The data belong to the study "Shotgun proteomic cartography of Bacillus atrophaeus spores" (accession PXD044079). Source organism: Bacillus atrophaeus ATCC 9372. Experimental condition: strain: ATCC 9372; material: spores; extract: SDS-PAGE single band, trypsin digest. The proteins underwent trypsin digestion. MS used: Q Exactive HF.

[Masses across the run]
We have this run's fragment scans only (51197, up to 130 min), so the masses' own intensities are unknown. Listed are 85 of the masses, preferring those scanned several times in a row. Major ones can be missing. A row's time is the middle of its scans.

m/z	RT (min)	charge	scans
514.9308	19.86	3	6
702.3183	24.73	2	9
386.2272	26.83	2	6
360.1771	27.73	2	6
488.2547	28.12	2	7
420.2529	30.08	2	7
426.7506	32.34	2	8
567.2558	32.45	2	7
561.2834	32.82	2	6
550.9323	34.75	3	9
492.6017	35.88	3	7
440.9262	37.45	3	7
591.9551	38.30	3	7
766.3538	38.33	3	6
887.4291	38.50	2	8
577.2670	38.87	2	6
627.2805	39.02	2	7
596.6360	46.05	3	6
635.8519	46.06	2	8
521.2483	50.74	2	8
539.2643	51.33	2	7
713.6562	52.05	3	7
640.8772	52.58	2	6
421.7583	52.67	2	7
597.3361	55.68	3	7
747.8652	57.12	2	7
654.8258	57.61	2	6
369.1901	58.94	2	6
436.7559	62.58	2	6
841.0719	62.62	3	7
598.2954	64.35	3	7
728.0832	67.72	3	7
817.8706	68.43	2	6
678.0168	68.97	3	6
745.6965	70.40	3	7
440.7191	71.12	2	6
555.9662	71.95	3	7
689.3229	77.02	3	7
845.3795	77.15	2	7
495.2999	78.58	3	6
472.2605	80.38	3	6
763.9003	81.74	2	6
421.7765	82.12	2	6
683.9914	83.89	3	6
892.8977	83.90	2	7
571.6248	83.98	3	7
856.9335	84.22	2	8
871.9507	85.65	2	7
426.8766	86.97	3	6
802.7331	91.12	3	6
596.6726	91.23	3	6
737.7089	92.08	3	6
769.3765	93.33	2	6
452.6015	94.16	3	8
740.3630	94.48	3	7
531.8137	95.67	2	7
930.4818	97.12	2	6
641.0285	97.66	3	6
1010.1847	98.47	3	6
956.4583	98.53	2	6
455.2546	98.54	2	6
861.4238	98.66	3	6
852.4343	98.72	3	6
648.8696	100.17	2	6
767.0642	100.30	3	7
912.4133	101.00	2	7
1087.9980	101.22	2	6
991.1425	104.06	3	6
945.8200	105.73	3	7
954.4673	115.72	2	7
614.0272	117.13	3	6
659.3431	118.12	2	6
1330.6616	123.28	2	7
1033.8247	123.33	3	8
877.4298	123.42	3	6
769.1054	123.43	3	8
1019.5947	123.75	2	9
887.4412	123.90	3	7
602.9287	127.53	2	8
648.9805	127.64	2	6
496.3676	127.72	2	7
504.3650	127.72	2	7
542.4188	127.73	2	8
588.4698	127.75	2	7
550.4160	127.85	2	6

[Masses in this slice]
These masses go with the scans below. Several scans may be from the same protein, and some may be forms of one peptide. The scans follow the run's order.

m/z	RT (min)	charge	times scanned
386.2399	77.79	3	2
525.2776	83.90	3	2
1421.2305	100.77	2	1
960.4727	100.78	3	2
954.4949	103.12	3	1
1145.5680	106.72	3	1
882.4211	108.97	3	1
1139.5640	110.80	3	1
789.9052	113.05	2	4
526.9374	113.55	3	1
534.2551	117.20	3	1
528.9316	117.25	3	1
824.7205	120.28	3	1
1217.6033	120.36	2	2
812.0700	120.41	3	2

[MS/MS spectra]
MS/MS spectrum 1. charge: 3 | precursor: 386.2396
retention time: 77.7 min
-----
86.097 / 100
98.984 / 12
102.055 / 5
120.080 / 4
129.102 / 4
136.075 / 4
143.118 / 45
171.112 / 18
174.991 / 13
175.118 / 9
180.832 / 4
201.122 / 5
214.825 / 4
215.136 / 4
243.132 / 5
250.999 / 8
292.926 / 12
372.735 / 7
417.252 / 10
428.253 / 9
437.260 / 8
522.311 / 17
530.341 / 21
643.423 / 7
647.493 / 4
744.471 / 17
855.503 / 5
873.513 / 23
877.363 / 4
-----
Assigned peaks:
175.12: y1 +R
417.25: y3 +NK
530.34: y4 +L
643.42: y5 +L
744.47: y6 +T
372.74: y6++
873.51: y7 +E
437.26: y7++
522.31: y9++ +GI
171.11: b2 +LG
855.50: y7-H2O
428.25: y7-H2O++
143.12: a2
215.14: int. TL
243.13: int. IE
86.10: L/I immonium
102.06: E immonium
Shortlist: {"LGIETLLNKR": "confident"}
Source protein: ABC transporter ATP-binding protein (BATR1942_17820, A0ABN3ZEC0)

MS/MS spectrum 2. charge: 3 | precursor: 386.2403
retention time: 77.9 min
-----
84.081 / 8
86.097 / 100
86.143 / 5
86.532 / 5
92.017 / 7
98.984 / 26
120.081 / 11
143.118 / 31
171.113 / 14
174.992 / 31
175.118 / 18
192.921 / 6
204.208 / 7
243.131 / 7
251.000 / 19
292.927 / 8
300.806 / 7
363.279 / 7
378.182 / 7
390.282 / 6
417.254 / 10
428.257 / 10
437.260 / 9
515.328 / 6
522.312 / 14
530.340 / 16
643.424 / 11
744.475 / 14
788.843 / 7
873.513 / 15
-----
The same precursor as scan 1 and at about the same time. The peaks in common include scan 1's y1, y3, y4, y5, y6, y7, y7++ and y9++.
Assigned peaks:
175.12: y1 +R
417.25: y3 +NK
530.34: y4 +L
643.42: y5 +L
744.48: y6 +T
873.51: y7 +E
437.26: y7++
522.31: y9++ +GI
171.11: b2 +LG
428.26: y7-H2O++
143.12: a2
243.13: int. IE
84.08: K-NH3 immonium
86.10: L/I immonium
Shortlist: {"LGIETLLNKR": "confident"}
Source protein: ABC transporter ATP-binding protein (BATR1942_17820, A0ABN3ZEC0)

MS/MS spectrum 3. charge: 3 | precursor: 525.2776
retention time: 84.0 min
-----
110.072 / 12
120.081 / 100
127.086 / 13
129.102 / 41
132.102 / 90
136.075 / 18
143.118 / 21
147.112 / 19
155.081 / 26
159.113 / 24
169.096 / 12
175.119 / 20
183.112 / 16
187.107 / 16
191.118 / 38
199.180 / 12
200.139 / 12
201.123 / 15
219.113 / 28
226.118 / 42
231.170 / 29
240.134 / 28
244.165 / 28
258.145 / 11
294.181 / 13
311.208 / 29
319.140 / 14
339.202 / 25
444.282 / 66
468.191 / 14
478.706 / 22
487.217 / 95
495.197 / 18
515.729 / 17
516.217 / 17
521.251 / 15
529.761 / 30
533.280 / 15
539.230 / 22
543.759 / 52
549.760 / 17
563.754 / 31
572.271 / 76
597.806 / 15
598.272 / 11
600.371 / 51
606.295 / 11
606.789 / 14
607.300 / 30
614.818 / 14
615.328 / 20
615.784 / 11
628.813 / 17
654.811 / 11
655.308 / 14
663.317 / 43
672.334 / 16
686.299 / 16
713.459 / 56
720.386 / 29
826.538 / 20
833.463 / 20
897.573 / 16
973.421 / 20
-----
Assigned peaks:
132.10: y1 +I
231.17: y2 +V
655.31: b6
973.42: b9 +FGN
487.22: b9++
543.76: b10++ +I
572.27: b11++ +G
628.81: b12++ +L
672.33: b13++ +S
478.71: b9-NH3++
563.75: b11-NH3++
663.32: b13-H2O++
240.13: int. GLS-H2O
258.15: int. GLS
319.14: int. FGN
110.07: H immonium
120.08: F immonium
Shortlist: {"M(ox)KHGGQFGNIGLSVI": "confident"}
Source protein: Oxidoreductase (BATR1942_07305, A0ABN3Z8R7)

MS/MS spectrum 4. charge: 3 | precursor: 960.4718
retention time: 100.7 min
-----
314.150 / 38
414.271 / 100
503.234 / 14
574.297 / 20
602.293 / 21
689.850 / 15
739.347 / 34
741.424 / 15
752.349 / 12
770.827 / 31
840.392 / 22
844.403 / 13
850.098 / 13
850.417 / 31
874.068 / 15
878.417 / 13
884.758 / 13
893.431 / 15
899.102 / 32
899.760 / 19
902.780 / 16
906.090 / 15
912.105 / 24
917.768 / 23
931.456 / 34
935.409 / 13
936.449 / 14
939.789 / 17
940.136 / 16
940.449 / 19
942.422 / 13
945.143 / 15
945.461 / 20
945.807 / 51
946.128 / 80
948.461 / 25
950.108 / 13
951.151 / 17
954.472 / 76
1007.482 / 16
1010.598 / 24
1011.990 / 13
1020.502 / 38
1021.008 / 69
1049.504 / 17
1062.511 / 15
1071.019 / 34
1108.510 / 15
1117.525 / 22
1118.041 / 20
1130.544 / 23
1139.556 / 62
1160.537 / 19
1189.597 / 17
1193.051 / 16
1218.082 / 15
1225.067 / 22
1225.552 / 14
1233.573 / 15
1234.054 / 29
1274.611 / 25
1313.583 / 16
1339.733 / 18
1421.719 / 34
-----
Assigned peaks:
414.27: y4
741.42: y7 +AQQ
1010.60: y10 +GLV
1339.73: y13 +SLE
1020.50: y19++
1071.02: y20++ +T
1139.56: y21++ +H
1274.61: y25++
899.10: y26+++ +F
931.46: y27+++ +P
503.23: b6
602.29: b7 +V
739.35: b8 +H
840.39: b9 +T
770.83: b15++
935.41: b18++ +SLE
1233.57: b24++
1011.99: y19-NH3++
1062.51: y20-NH3++
1130.54: y21-H2O++
314.15: b3-H2O
1160.54: b23-H2O++
1225.07: b24-NH3++
574.30: a7
954.47: parent-H2O+++
1021.01: y19++ M+1
Shortlist: {"SPFGGGVHTPELHADSLEGLVAQQPGLK + a calcium ion in place of two protons (+37.947 Da) (site open)": "tentative"}
Source protein: Pyruvate dehydrogenase (E1 subunit beta) (BATR1942_05065, A0ABN3ZBK5), if the peptide is right

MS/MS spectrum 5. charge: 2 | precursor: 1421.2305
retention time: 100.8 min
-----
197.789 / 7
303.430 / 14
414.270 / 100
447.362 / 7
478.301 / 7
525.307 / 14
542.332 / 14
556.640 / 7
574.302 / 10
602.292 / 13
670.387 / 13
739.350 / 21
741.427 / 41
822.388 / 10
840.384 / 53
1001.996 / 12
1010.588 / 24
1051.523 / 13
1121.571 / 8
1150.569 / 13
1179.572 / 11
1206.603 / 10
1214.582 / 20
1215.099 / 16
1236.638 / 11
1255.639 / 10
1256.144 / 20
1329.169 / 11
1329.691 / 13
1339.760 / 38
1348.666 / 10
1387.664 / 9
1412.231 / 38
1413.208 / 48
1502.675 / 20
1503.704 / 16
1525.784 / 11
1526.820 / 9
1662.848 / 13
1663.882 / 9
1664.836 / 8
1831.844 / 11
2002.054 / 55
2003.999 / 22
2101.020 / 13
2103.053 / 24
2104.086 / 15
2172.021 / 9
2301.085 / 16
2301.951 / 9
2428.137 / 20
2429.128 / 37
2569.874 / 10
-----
Assigned peaks:
414.27: y4
542.33: y5 +Q
670.39: y6 +Q
741.43: y7 +A
1010.59: y10 +GLV
1339.76: y13 +SLE
1525.78: y15 +AD
1662.85: y16 +H
2002.05: y19 +PEL
2103.05: y20 +T
1255.64: y25++
1329.17: y26++ +F
602.29: b7
739.35: b8 +H
840.38: b9 +T
1179.57: b12 +PEL
1387.66: b14 +HA
1502.68: b15 +D
1831.84: b18 +SLE
2101.02: b21 +GLV
2172.02: b22 +A
1150.57: b23++ +Q
2428.14: b24 +Q
1214.58: b24++
525.31: y5-NH3
822.39: b9-H2O
1412.23: parent-H2O++
1256.14: y25++ M+1
2429.13: b24 M+1
Shortlist: {"SPFGGGVHTPELHADSLEGLVAQQPGLK": "fairly confident"}
Source protein: Pyruvate dehydrogenase (E1 subunit beta) (BATR1942_05065, A0ABN3ZBK5)

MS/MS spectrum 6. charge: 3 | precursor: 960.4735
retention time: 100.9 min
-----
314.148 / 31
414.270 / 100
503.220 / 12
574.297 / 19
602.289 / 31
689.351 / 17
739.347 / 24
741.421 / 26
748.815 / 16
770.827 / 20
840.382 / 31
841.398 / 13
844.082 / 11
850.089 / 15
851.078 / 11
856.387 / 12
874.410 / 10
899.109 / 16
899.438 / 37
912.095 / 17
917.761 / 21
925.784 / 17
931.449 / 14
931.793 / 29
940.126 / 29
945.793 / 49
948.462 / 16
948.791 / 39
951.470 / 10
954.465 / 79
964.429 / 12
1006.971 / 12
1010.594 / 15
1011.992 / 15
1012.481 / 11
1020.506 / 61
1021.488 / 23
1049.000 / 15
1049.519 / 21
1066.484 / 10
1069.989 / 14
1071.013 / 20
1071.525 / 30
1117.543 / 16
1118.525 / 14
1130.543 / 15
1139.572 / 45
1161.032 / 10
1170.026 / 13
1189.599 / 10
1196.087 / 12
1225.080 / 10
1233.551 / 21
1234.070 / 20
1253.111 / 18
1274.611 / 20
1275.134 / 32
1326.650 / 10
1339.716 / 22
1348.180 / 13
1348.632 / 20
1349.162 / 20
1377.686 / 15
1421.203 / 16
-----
Assigned peaks:
414.27: y4
741.42: y7 +AQQ
1010.59: y10 +GLV
1377.69: y13 +SLE(ca)
689.35: y13++
1020.51: y19++
1071.01: y20++ +T
1139.57: y21++ +H
1274.61: y25++
1348.18: y26++ +F
899.11: y26+++
931.45: y27+++ +P
503.22: b6
602.29: b7 +V
739.35: b8 +H
840.38: b9 +T
1066.48: b11 +PE
1069.99: b21++
1233.55: b24++ +AQQ
1011.99: y19-NH3++
1130.54: y21-H2O++
314.15: b3-H2O
1161.03: b23-NH3++
1225.08: b24-NH3++
574.30: a7
954.47: parent-H2O+++
899.44: y26+++ M+1
1071.53: y20++ M+1
Shortlist: {"SPFGGGVHTPELHADSLEGLVAQQPGLK with a calcium ion in place of two protons (+37.947 Da) (unlocalised)": "tentative"}
Source protein: Pyruvate dehydrogenase (E1 subunit beta) (BATR1942_05065, A0ABN3ZBK5), if the peptide is right

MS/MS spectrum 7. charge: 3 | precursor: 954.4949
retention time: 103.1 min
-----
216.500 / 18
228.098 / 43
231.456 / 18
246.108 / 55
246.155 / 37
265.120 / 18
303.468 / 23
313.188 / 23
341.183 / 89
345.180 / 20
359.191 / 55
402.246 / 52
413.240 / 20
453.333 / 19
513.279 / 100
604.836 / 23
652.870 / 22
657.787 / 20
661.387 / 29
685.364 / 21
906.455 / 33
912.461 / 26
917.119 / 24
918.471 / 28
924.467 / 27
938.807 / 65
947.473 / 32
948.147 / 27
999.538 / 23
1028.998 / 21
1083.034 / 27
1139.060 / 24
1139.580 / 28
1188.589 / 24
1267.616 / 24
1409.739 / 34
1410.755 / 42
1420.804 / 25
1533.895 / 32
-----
Assigned peaks: no ion series assigned
Shortlist: unidentified

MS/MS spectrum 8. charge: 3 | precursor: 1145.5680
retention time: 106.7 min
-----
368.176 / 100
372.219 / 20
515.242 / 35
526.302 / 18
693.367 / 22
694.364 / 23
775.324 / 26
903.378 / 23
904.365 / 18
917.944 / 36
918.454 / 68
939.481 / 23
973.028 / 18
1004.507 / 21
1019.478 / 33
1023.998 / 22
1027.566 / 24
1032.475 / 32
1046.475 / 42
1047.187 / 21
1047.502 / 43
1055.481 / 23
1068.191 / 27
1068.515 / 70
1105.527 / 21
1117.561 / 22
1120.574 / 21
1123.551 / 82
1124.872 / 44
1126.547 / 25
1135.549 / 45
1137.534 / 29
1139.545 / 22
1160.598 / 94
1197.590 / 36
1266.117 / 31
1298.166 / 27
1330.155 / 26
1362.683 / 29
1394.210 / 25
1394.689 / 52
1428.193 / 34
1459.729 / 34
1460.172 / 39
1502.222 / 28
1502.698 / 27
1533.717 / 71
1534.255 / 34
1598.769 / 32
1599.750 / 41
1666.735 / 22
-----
Assigned peaks:
693.37: y7
1160.60: y11
1599.75: y14 +Q(deam)M(ox)Y
1019.48: y18++
1197.59: y21++ +SLR
1266.12: y22++ +H
1330.16: y23++ +Q
1394.69: y24++ +E
1533.72: y26++ +FM
1068.52: y27+++ +H
368.18: b3 +MVH
515.24: b4 +F
775.32: b6 +ME
903.38: b7 +Q
917.94: b15++
1137.53: b18++ +Q(deam)M(ox)Y
1298.17: y23-CH4SO++
1362.68: y24-CH4SO++
1047.50: b17-NH3++
1139.55: parent-NH3+++
694.36: y7 M+1
918.45: b15++ M+1
Shortlist: {"MVHFMEQHSLRPIIDQ(deam)M(ox)YPLQEAAAAFSR selected as M+1": "leaning", "MVHFMEQ(deam)HSLRPIIDQM(ox)YPLQEAAAAFSR selected as M+1": "doubtful", "MVHFMEQHSLRPIIDQM(ox)YPLQEAAAAFSR selected as M+2": "doubtful"}
Either deamidation, or the instrument picked a heavier isotope.
Source protein: Oxidoreductase (BATR1942_07305, A0ABN3Z8R7)

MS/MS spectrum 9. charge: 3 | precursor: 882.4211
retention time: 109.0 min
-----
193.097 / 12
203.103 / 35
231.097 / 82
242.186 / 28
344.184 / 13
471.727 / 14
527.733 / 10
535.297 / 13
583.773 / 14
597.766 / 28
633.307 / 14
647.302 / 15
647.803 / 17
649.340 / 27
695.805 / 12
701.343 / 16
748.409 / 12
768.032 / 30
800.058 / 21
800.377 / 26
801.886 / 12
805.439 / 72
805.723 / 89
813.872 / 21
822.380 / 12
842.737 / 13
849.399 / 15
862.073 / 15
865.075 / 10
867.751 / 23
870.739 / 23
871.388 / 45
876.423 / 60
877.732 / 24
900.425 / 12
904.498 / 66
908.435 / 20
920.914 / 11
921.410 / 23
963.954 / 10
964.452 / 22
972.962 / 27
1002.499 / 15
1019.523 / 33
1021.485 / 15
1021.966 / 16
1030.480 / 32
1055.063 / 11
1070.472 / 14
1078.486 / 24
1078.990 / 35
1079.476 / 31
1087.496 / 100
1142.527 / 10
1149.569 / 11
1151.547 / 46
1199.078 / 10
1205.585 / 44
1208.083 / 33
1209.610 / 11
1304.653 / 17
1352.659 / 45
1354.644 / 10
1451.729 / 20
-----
Assigned peaks: no ion series assigned
Shortlist: no peptide assigned

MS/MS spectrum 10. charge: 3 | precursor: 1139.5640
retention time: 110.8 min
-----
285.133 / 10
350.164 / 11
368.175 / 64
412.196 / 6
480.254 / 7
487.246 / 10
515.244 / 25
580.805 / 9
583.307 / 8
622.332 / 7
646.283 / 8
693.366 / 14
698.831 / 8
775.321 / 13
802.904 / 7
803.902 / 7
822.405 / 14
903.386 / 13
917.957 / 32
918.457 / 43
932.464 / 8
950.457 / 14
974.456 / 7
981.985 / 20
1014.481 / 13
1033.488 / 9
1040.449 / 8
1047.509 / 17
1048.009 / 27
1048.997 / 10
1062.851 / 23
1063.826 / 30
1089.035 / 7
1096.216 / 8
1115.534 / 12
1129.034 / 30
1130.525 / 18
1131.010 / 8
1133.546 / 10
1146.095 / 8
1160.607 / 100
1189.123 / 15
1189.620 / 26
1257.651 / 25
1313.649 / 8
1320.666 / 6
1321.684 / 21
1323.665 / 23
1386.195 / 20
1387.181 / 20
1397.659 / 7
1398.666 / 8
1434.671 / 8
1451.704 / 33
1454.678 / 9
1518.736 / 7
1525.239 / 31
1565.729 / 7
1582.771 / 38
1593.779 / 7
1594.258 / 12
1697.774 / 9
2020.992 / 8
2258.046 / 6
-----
Assigned peaks:
480.25: y4
622.33: y6 +AA
693.37: y7 +A
822.41: y8 +E
950.46: y9 +Q
1160.61: y11 +PL
580.81: y11++
1323.67: y12 +Y
1582.77: y14 +QM
1697.77: y15 +D
2020.99: y18 +PII
1189.12: y21++ +SLR
1257.65: y22++ +H
1321.68: y23++ +Q
1386.20: y24++ +E
1451.70: y25++ +M
1525.24: y26++ +F
1593.78: y27++ +H
1062.85: y27+++
368.18: b3 +MVH
515.24: b4 +F
646.28: b5 +M
775.32: b6 +E
903.39: b7 +Q
1040.45: b8 +H
698.83: b11++ +SLR
803.90: b13++ +PI
917.96: b15++ +ID
981.99: b16++ +Q
1047.51: b17++ +M
1129.03: b18++ +Y
932.46: y9-H2O
1565.73: y14-NH3
350.16: b3-H2O
487.25: a4
1133.55: parent-H2O+++
285.13: int. HF
918.46: b15++ M+1
1048.01: b17++ M+1
1189.62: y21++ M+1
Shortlist: {"MVHFMEQHSLRPIIDQMYPLQEAAAAFSR": "confident"}
Source protein: Oxidoreductase (BATR1942_07305, A0ABN3Z8R7)

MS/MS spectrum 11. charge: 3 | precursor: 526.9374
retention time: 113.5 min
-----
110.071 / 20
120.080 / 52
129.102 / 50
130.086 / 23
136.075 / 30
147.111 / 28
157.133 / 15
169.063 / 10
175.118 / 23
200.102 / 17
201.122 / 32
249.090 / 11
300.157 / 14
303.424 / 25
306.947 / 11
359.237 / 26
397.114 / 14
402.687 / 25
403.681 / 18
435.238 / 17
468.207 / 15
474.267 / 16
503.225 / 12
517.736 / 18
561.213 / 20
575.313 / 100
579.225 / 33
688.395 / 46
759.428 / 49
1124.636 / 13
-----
Assigned peaks:
175.12: y1 +R
359.24: y3 +AL
474.27: y4 +D
575.31: y5 +T
688.40: y6 +I
759.43: y7 +A
200.10: b2 +AQ
579.23: b5 +MTM(ox)
435.24: y8-H2O++
561.21: b5-H2O
249.09: int. TM(ox)
300.16: int. DAL
Shortlist: {"AQMTM(ox)IQAITDALR": "tentative", "AQM(ox)TMIQAITDALR": "tentative"}
Localization is not certain.
Source protein: Pyruvate dehydrogenase (E1 subunit beta) (BATR1942_05065, A0ABN3ZBK5)

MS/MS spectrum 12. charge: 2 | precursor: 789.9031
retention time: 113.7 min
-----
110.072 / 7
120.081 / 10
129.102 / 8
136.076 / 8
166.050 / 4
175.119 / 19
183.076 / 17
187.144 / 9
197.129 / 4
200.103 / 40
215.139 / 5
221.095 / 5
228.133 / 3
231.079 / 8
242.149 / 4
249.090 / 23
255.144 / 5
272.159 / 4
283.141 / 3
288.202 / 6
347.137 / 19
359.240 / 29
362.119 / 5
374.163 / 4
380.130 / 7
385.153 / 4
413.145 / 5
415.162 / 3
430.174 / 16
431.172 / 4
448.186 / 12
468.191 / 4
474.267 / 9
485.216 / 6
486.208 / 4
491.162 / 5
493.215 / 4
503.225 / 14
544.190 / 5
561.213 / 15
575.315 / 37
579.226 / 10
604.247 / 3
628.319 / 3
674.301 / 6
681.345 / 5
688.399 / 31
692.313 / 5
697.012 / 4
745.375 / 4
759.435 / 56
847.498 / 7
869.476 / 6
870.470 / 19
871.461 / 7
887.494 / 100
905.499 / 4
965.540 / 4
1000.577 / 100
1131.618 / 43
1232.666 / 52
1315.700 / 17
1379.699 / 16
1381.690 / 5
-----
Assigned peaks:
175.12: y1 +R
288.20: y2 +L
359.24: y3 +A
474.27: y4 +D
575.32: y5 +T
688.40: y6 +I
759.44: y7 +A
887.49: y8 +Q
1000.58: y9 +I
1131.62: y10 +M
1232.67: y11 +T
1379.70: y12 +M(ox)
200.10: b2 +AQ
347.14: b3 +M(ox)
448.19: b4 +T
579.23: b5 +M
692.31: b6 +I
869.48: y8-H2O
870.47: y8-NH3
1315.70: y12-CH4SO
681.35: y12-H2O++
745.38: y13-H2O++
183.08: b2-NH3
283.14: b3-CH4SO
430.17: b4-H2O
561.21: b5-H2O
674.30: b6-H2O
187.14: int. IT-CO
197.13: int. IT-H2O
215.14: int. IT
221.10: int. M(ox)T-CO
231.08: int. M(ox)T-H2O
242.15: int. IQ
249.09: int. M(ox)T
362.12: int. M(ox)TM-H2O
380.13: int. M(ox)TM
493.22: int. M(ox)TMI
Shortlist: {"AQM(ox)TMIQAITDALR": "confident"}
Source protein: Pyruvate dehydrogenase (E1 subunit beta) (BATR1942_05065, A0ABN3ZBK5)

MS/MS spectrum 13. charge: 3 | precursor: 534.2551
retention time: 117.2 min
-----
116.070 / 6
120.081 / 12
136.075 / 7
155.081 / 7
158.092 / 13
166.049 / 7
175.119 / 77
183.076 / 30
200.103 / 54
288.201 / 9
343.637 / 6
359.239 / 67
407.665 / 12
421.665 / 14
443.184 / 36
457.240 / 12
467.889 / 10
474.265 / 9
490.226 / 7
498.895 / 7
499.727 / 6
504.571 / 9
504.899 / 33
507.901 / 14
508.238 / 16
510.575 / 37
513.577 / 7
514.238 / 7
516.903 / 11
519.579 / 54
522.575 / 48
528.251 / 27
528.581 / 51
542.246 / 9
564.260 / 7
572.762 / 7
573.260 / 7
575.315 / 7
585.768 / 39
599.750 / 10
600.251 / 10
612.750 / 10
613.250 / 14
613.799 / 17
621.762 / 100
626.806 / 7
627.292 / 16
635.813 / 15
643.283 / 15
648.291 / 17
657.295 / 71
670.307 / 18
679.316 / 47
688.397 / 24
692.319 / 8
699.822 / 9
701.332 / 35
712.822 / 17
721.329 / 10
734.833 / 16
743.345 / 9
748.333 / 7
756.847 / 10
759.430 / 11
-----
Assigned peaks: no ion series assigned
Shortlist: no peptide assigned

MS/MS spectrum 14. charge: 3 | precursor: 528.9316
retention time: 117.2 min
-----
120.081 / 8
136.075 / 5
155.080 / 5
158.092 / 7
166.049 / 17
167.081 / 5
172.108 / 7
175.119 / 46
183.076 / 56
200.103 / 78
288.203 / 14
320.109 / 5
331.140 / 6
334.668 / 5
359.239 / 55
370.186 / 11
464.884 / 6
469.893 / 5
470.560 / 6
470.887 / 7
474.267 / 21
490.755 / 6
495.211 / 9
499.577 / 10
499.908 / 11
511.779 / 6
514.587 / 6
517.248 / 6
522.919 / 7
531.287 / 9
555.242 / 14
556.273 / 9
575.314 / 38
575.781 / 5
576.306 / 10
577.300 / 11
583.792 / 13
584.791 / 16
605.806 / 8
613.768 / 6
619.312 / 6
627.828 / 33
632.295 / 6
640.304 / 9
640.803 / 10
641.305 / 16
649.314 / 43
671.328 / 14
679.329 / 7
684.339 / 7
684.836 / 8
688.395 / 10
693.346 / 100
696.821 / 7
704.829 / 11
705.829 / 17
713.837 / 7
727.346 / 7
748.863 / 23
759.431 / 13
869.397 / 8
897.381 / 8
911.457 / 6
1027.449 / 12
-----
Assigned peaks: no ion series assigned
Shortlist: unassigned

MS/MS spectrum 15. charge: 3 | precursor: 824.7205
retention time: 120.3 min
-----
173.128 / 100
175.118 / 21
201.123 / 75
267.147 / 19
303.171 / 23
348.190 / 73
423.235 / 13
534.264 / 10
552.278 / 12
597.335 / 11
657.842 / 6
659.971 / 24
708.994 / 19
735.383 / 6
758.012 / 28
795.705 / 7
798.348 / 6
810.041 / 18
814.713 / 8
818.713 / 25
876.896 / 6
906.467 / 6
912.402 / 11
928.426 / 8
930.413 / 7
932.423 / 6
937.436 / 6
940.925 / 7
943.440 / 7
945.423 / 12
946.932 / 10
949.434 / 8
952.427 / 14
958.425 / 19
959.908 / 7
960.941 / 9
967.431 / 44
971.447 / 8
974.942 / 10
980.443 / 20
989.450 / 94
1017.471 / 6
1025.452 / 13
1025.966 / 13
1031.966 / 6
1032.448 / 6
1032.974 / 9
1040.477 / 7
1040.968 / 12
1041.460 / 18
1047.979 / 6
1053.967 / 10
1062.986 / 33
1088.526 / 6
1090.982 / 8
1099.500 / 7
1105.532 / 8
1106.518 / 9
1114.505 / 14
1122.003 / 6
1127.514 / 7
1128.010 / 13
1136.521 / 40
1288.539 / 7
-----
Assigned peaks: no ion series assigned
Shortlist: unidentified

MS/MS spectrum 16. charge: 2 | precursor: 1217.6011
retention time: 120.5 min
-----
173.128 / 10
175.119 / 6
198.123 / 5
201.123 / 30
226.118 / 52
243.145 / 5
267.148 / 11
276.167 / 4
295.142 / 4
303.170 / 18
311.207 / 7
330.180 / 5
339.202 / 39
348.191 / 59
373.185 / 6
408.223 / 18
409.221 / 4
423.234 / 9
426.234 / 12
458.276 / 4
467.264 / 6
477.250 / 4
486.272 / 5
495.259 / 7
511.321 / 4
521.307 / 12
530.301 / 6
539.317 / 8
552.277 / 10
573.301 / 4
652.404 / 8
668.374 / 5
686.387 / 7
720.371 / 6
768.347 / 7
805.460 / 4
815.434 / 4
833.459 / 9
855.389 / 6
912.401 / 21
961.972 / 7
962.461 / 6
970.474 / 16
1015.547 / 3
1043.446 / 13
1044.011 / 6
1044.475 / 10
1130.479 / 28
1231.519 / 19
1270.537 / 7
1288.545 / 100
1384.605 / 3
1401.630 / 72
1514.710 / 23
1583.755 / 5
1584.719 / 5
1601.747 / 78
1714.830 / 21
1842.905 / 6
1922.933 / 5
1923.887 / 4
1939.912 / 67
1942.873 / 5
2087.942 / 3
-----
Assigned peaks:
175.12: y1 +R
276.17: y2 +T
423.23: y3 +F
552.28: y4 +E
768.35: y6 +SE
855.39: y7 +S
912.40: y8 +G
1043.45: y9 +M
1130.48: y10 +S
1231.52: y11 +T
1288.55: y12 +G
1401.63: y13 +L
1514.71: y14 +I
1601.75: y15 +S
1714.83: y16 +I
970.47: y18++ +PQ
1044.01: y19++ +F
201.12: b2 +SL
348.19: b3 +F
495.26: b4 +F
720.37: b6 +PQ
833.46: b7 +I
1270.54: y12-H2O
1384.61: y13-NH3
1584.72: y15-NH3
330.18: b3-H2O
477.25: b4-H2O
173.13: a2
467.26: a4
805.46: a7
198.12: int. PQ-CO
226.12: int. PQ
267.15: int. FF-CO
295.14: int. FF
339.20: int. PQI
373.19: int. FPQ
426.23: int. PQIS
486.27: int. FPQI
539.32: int. PQISI
652.40: int. PQISIL
Shortlist: {"SLFFPQISILGTSMGSSEEFTR": "confident"}
Source protein: Oxidoreductase (BATR1942_07305, A0ABN3Z8R7)

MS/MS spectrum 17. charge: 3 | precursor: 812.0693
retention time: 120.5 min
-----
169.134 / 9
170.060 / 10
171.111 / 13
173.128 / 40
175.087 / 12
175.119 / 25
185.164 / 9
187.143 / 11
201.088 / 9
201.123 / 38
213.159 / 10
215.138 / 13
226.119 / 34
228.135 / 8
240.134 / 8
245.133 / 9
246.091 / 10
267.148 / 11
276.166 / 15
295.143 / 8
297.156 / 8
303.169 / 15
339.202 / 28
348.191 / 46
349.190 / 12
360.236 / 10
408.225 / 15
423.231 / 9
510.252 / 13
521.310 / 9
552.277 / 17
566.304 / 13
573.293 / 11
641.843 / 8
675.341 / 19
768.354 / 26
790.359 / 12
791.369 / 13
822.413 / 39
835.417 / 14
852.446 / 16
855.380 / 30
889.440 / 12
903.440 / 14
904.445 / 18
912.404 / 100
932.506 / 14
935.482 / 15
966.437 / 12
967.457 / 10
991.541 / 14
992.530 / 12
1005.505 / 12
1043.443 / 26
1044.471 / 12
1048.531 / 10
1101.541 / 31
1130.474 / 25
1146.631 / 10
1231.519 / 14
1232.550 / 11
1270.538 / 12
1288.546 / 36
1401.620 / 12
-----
The same neutral mass as scan 16, in a different charge state and at about the same time. Recurring here: scan 16's y6, y7, y8, y9, y10, y11, y12 and y13.
Assigned peaks:
175.12: y1 +R
276.17: y2 +T
423.23: y3 +F
552.28: y4 +E
768.35: y6 +SE
855.38: y7 +S
912.40: y8 +G
1043.44: y9 +M
1130.47: y10 +S
1231.52: y11 +T
1288.55: y12 +G
1401.62: y13 +L
201.12: b2 +SL
348.19: b3 +F
1270.54: y12-H2O
173.13: a2
171.11: int. LG
226.12: int. PQ
267.15: int. FF-CO
295.14: int. FF
339.20: int. PQI
408.23: int. LFF
Shortlist: {"SLFFPQISILGTSMGSSEEFTR": "confident"}
Source protein: Oxidoreductase (BATR1942_07305, A0ABN3Z8R7)

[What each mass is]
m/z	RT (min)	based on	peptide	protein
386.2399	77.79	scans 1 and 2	LGIETLLNKR	ABC transporter ATP-binding protein (A0ABN3ZEC0)
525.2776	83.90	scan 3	M(ox)KHGGQFGNIGLSVI	Oxidoreductase (A0ABN3Z8R7)
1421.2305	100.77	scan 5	SPFGGGVHTPELHADSLEGLVAQQPGLK	Pyruvate dehydrogenase (E1 subunit beta) (A0ABN3ZBK5)
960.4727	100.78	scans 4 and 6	SPFGGGVHTPELHADSLEGLVAQQPGLK and a calcium ion in place of two protons (+37.947 Da), position not fixed by the fragments (only a guess)	Pyruvate dehydrogenase (E1 subunit beta) (A0ABN3ZBK5), if the peptide is right
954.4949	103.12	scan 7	not assigned	-
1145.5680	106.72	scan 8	MVHFMEQHSLRPIIDQ(deam)M(ox)YPLQEAAAAFSR selected as M+1 (uncertain)	Oxidoreductase (A0ABN3Z8R7)
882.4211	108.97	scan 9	not assigned	-
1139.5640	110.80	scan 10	MVHFMEQHSLRPIIDQMYPLQEAAAAFSR	Oxidoreductase (A0ABN3Z8R7)
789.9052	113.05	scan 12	AQM(ox)TMIQAITDALR	Pyruvate dehydrogenase (E1 subunit beta) (A0ABN3ZBK5)
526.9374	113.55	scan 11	AQMTM(ox)IQAITDALR (site uncertain)	Pyruvate dehydrogenase (E1 subunit beta) (A0ABN3ZBK5)
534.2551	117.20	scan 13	not assigned	-
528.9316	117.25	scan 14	not assigned	-
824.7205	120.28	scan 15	not assigned	-
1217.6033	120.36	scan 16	SLFFPQISILGTSMGSSEEFTR	Oxidoreductase (A0ABN3Z8R7)
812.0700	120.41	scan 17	SLFFPQISILGTSMGSSEEFTR	Oxidoreductase (A0ABN3Z8R7)

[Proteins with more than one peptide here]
- Scans 3, 8, 10, 16 and 17: 3 peptides of Oxidoreductase (BATR1942_07305, A0ABN3Z8R7). These scans cover residues 264-329 of its 329 residues.
- Scans 5, 11 and 12: 2 peptides of Pyruvate dehydrogenase (E1 subunit beta) (BATR1942_05065, A0ABN3ZBK5). These scans cover residues 2-15 and 117-144 of its 325 residues. Scans 4 and 6 may belong here too.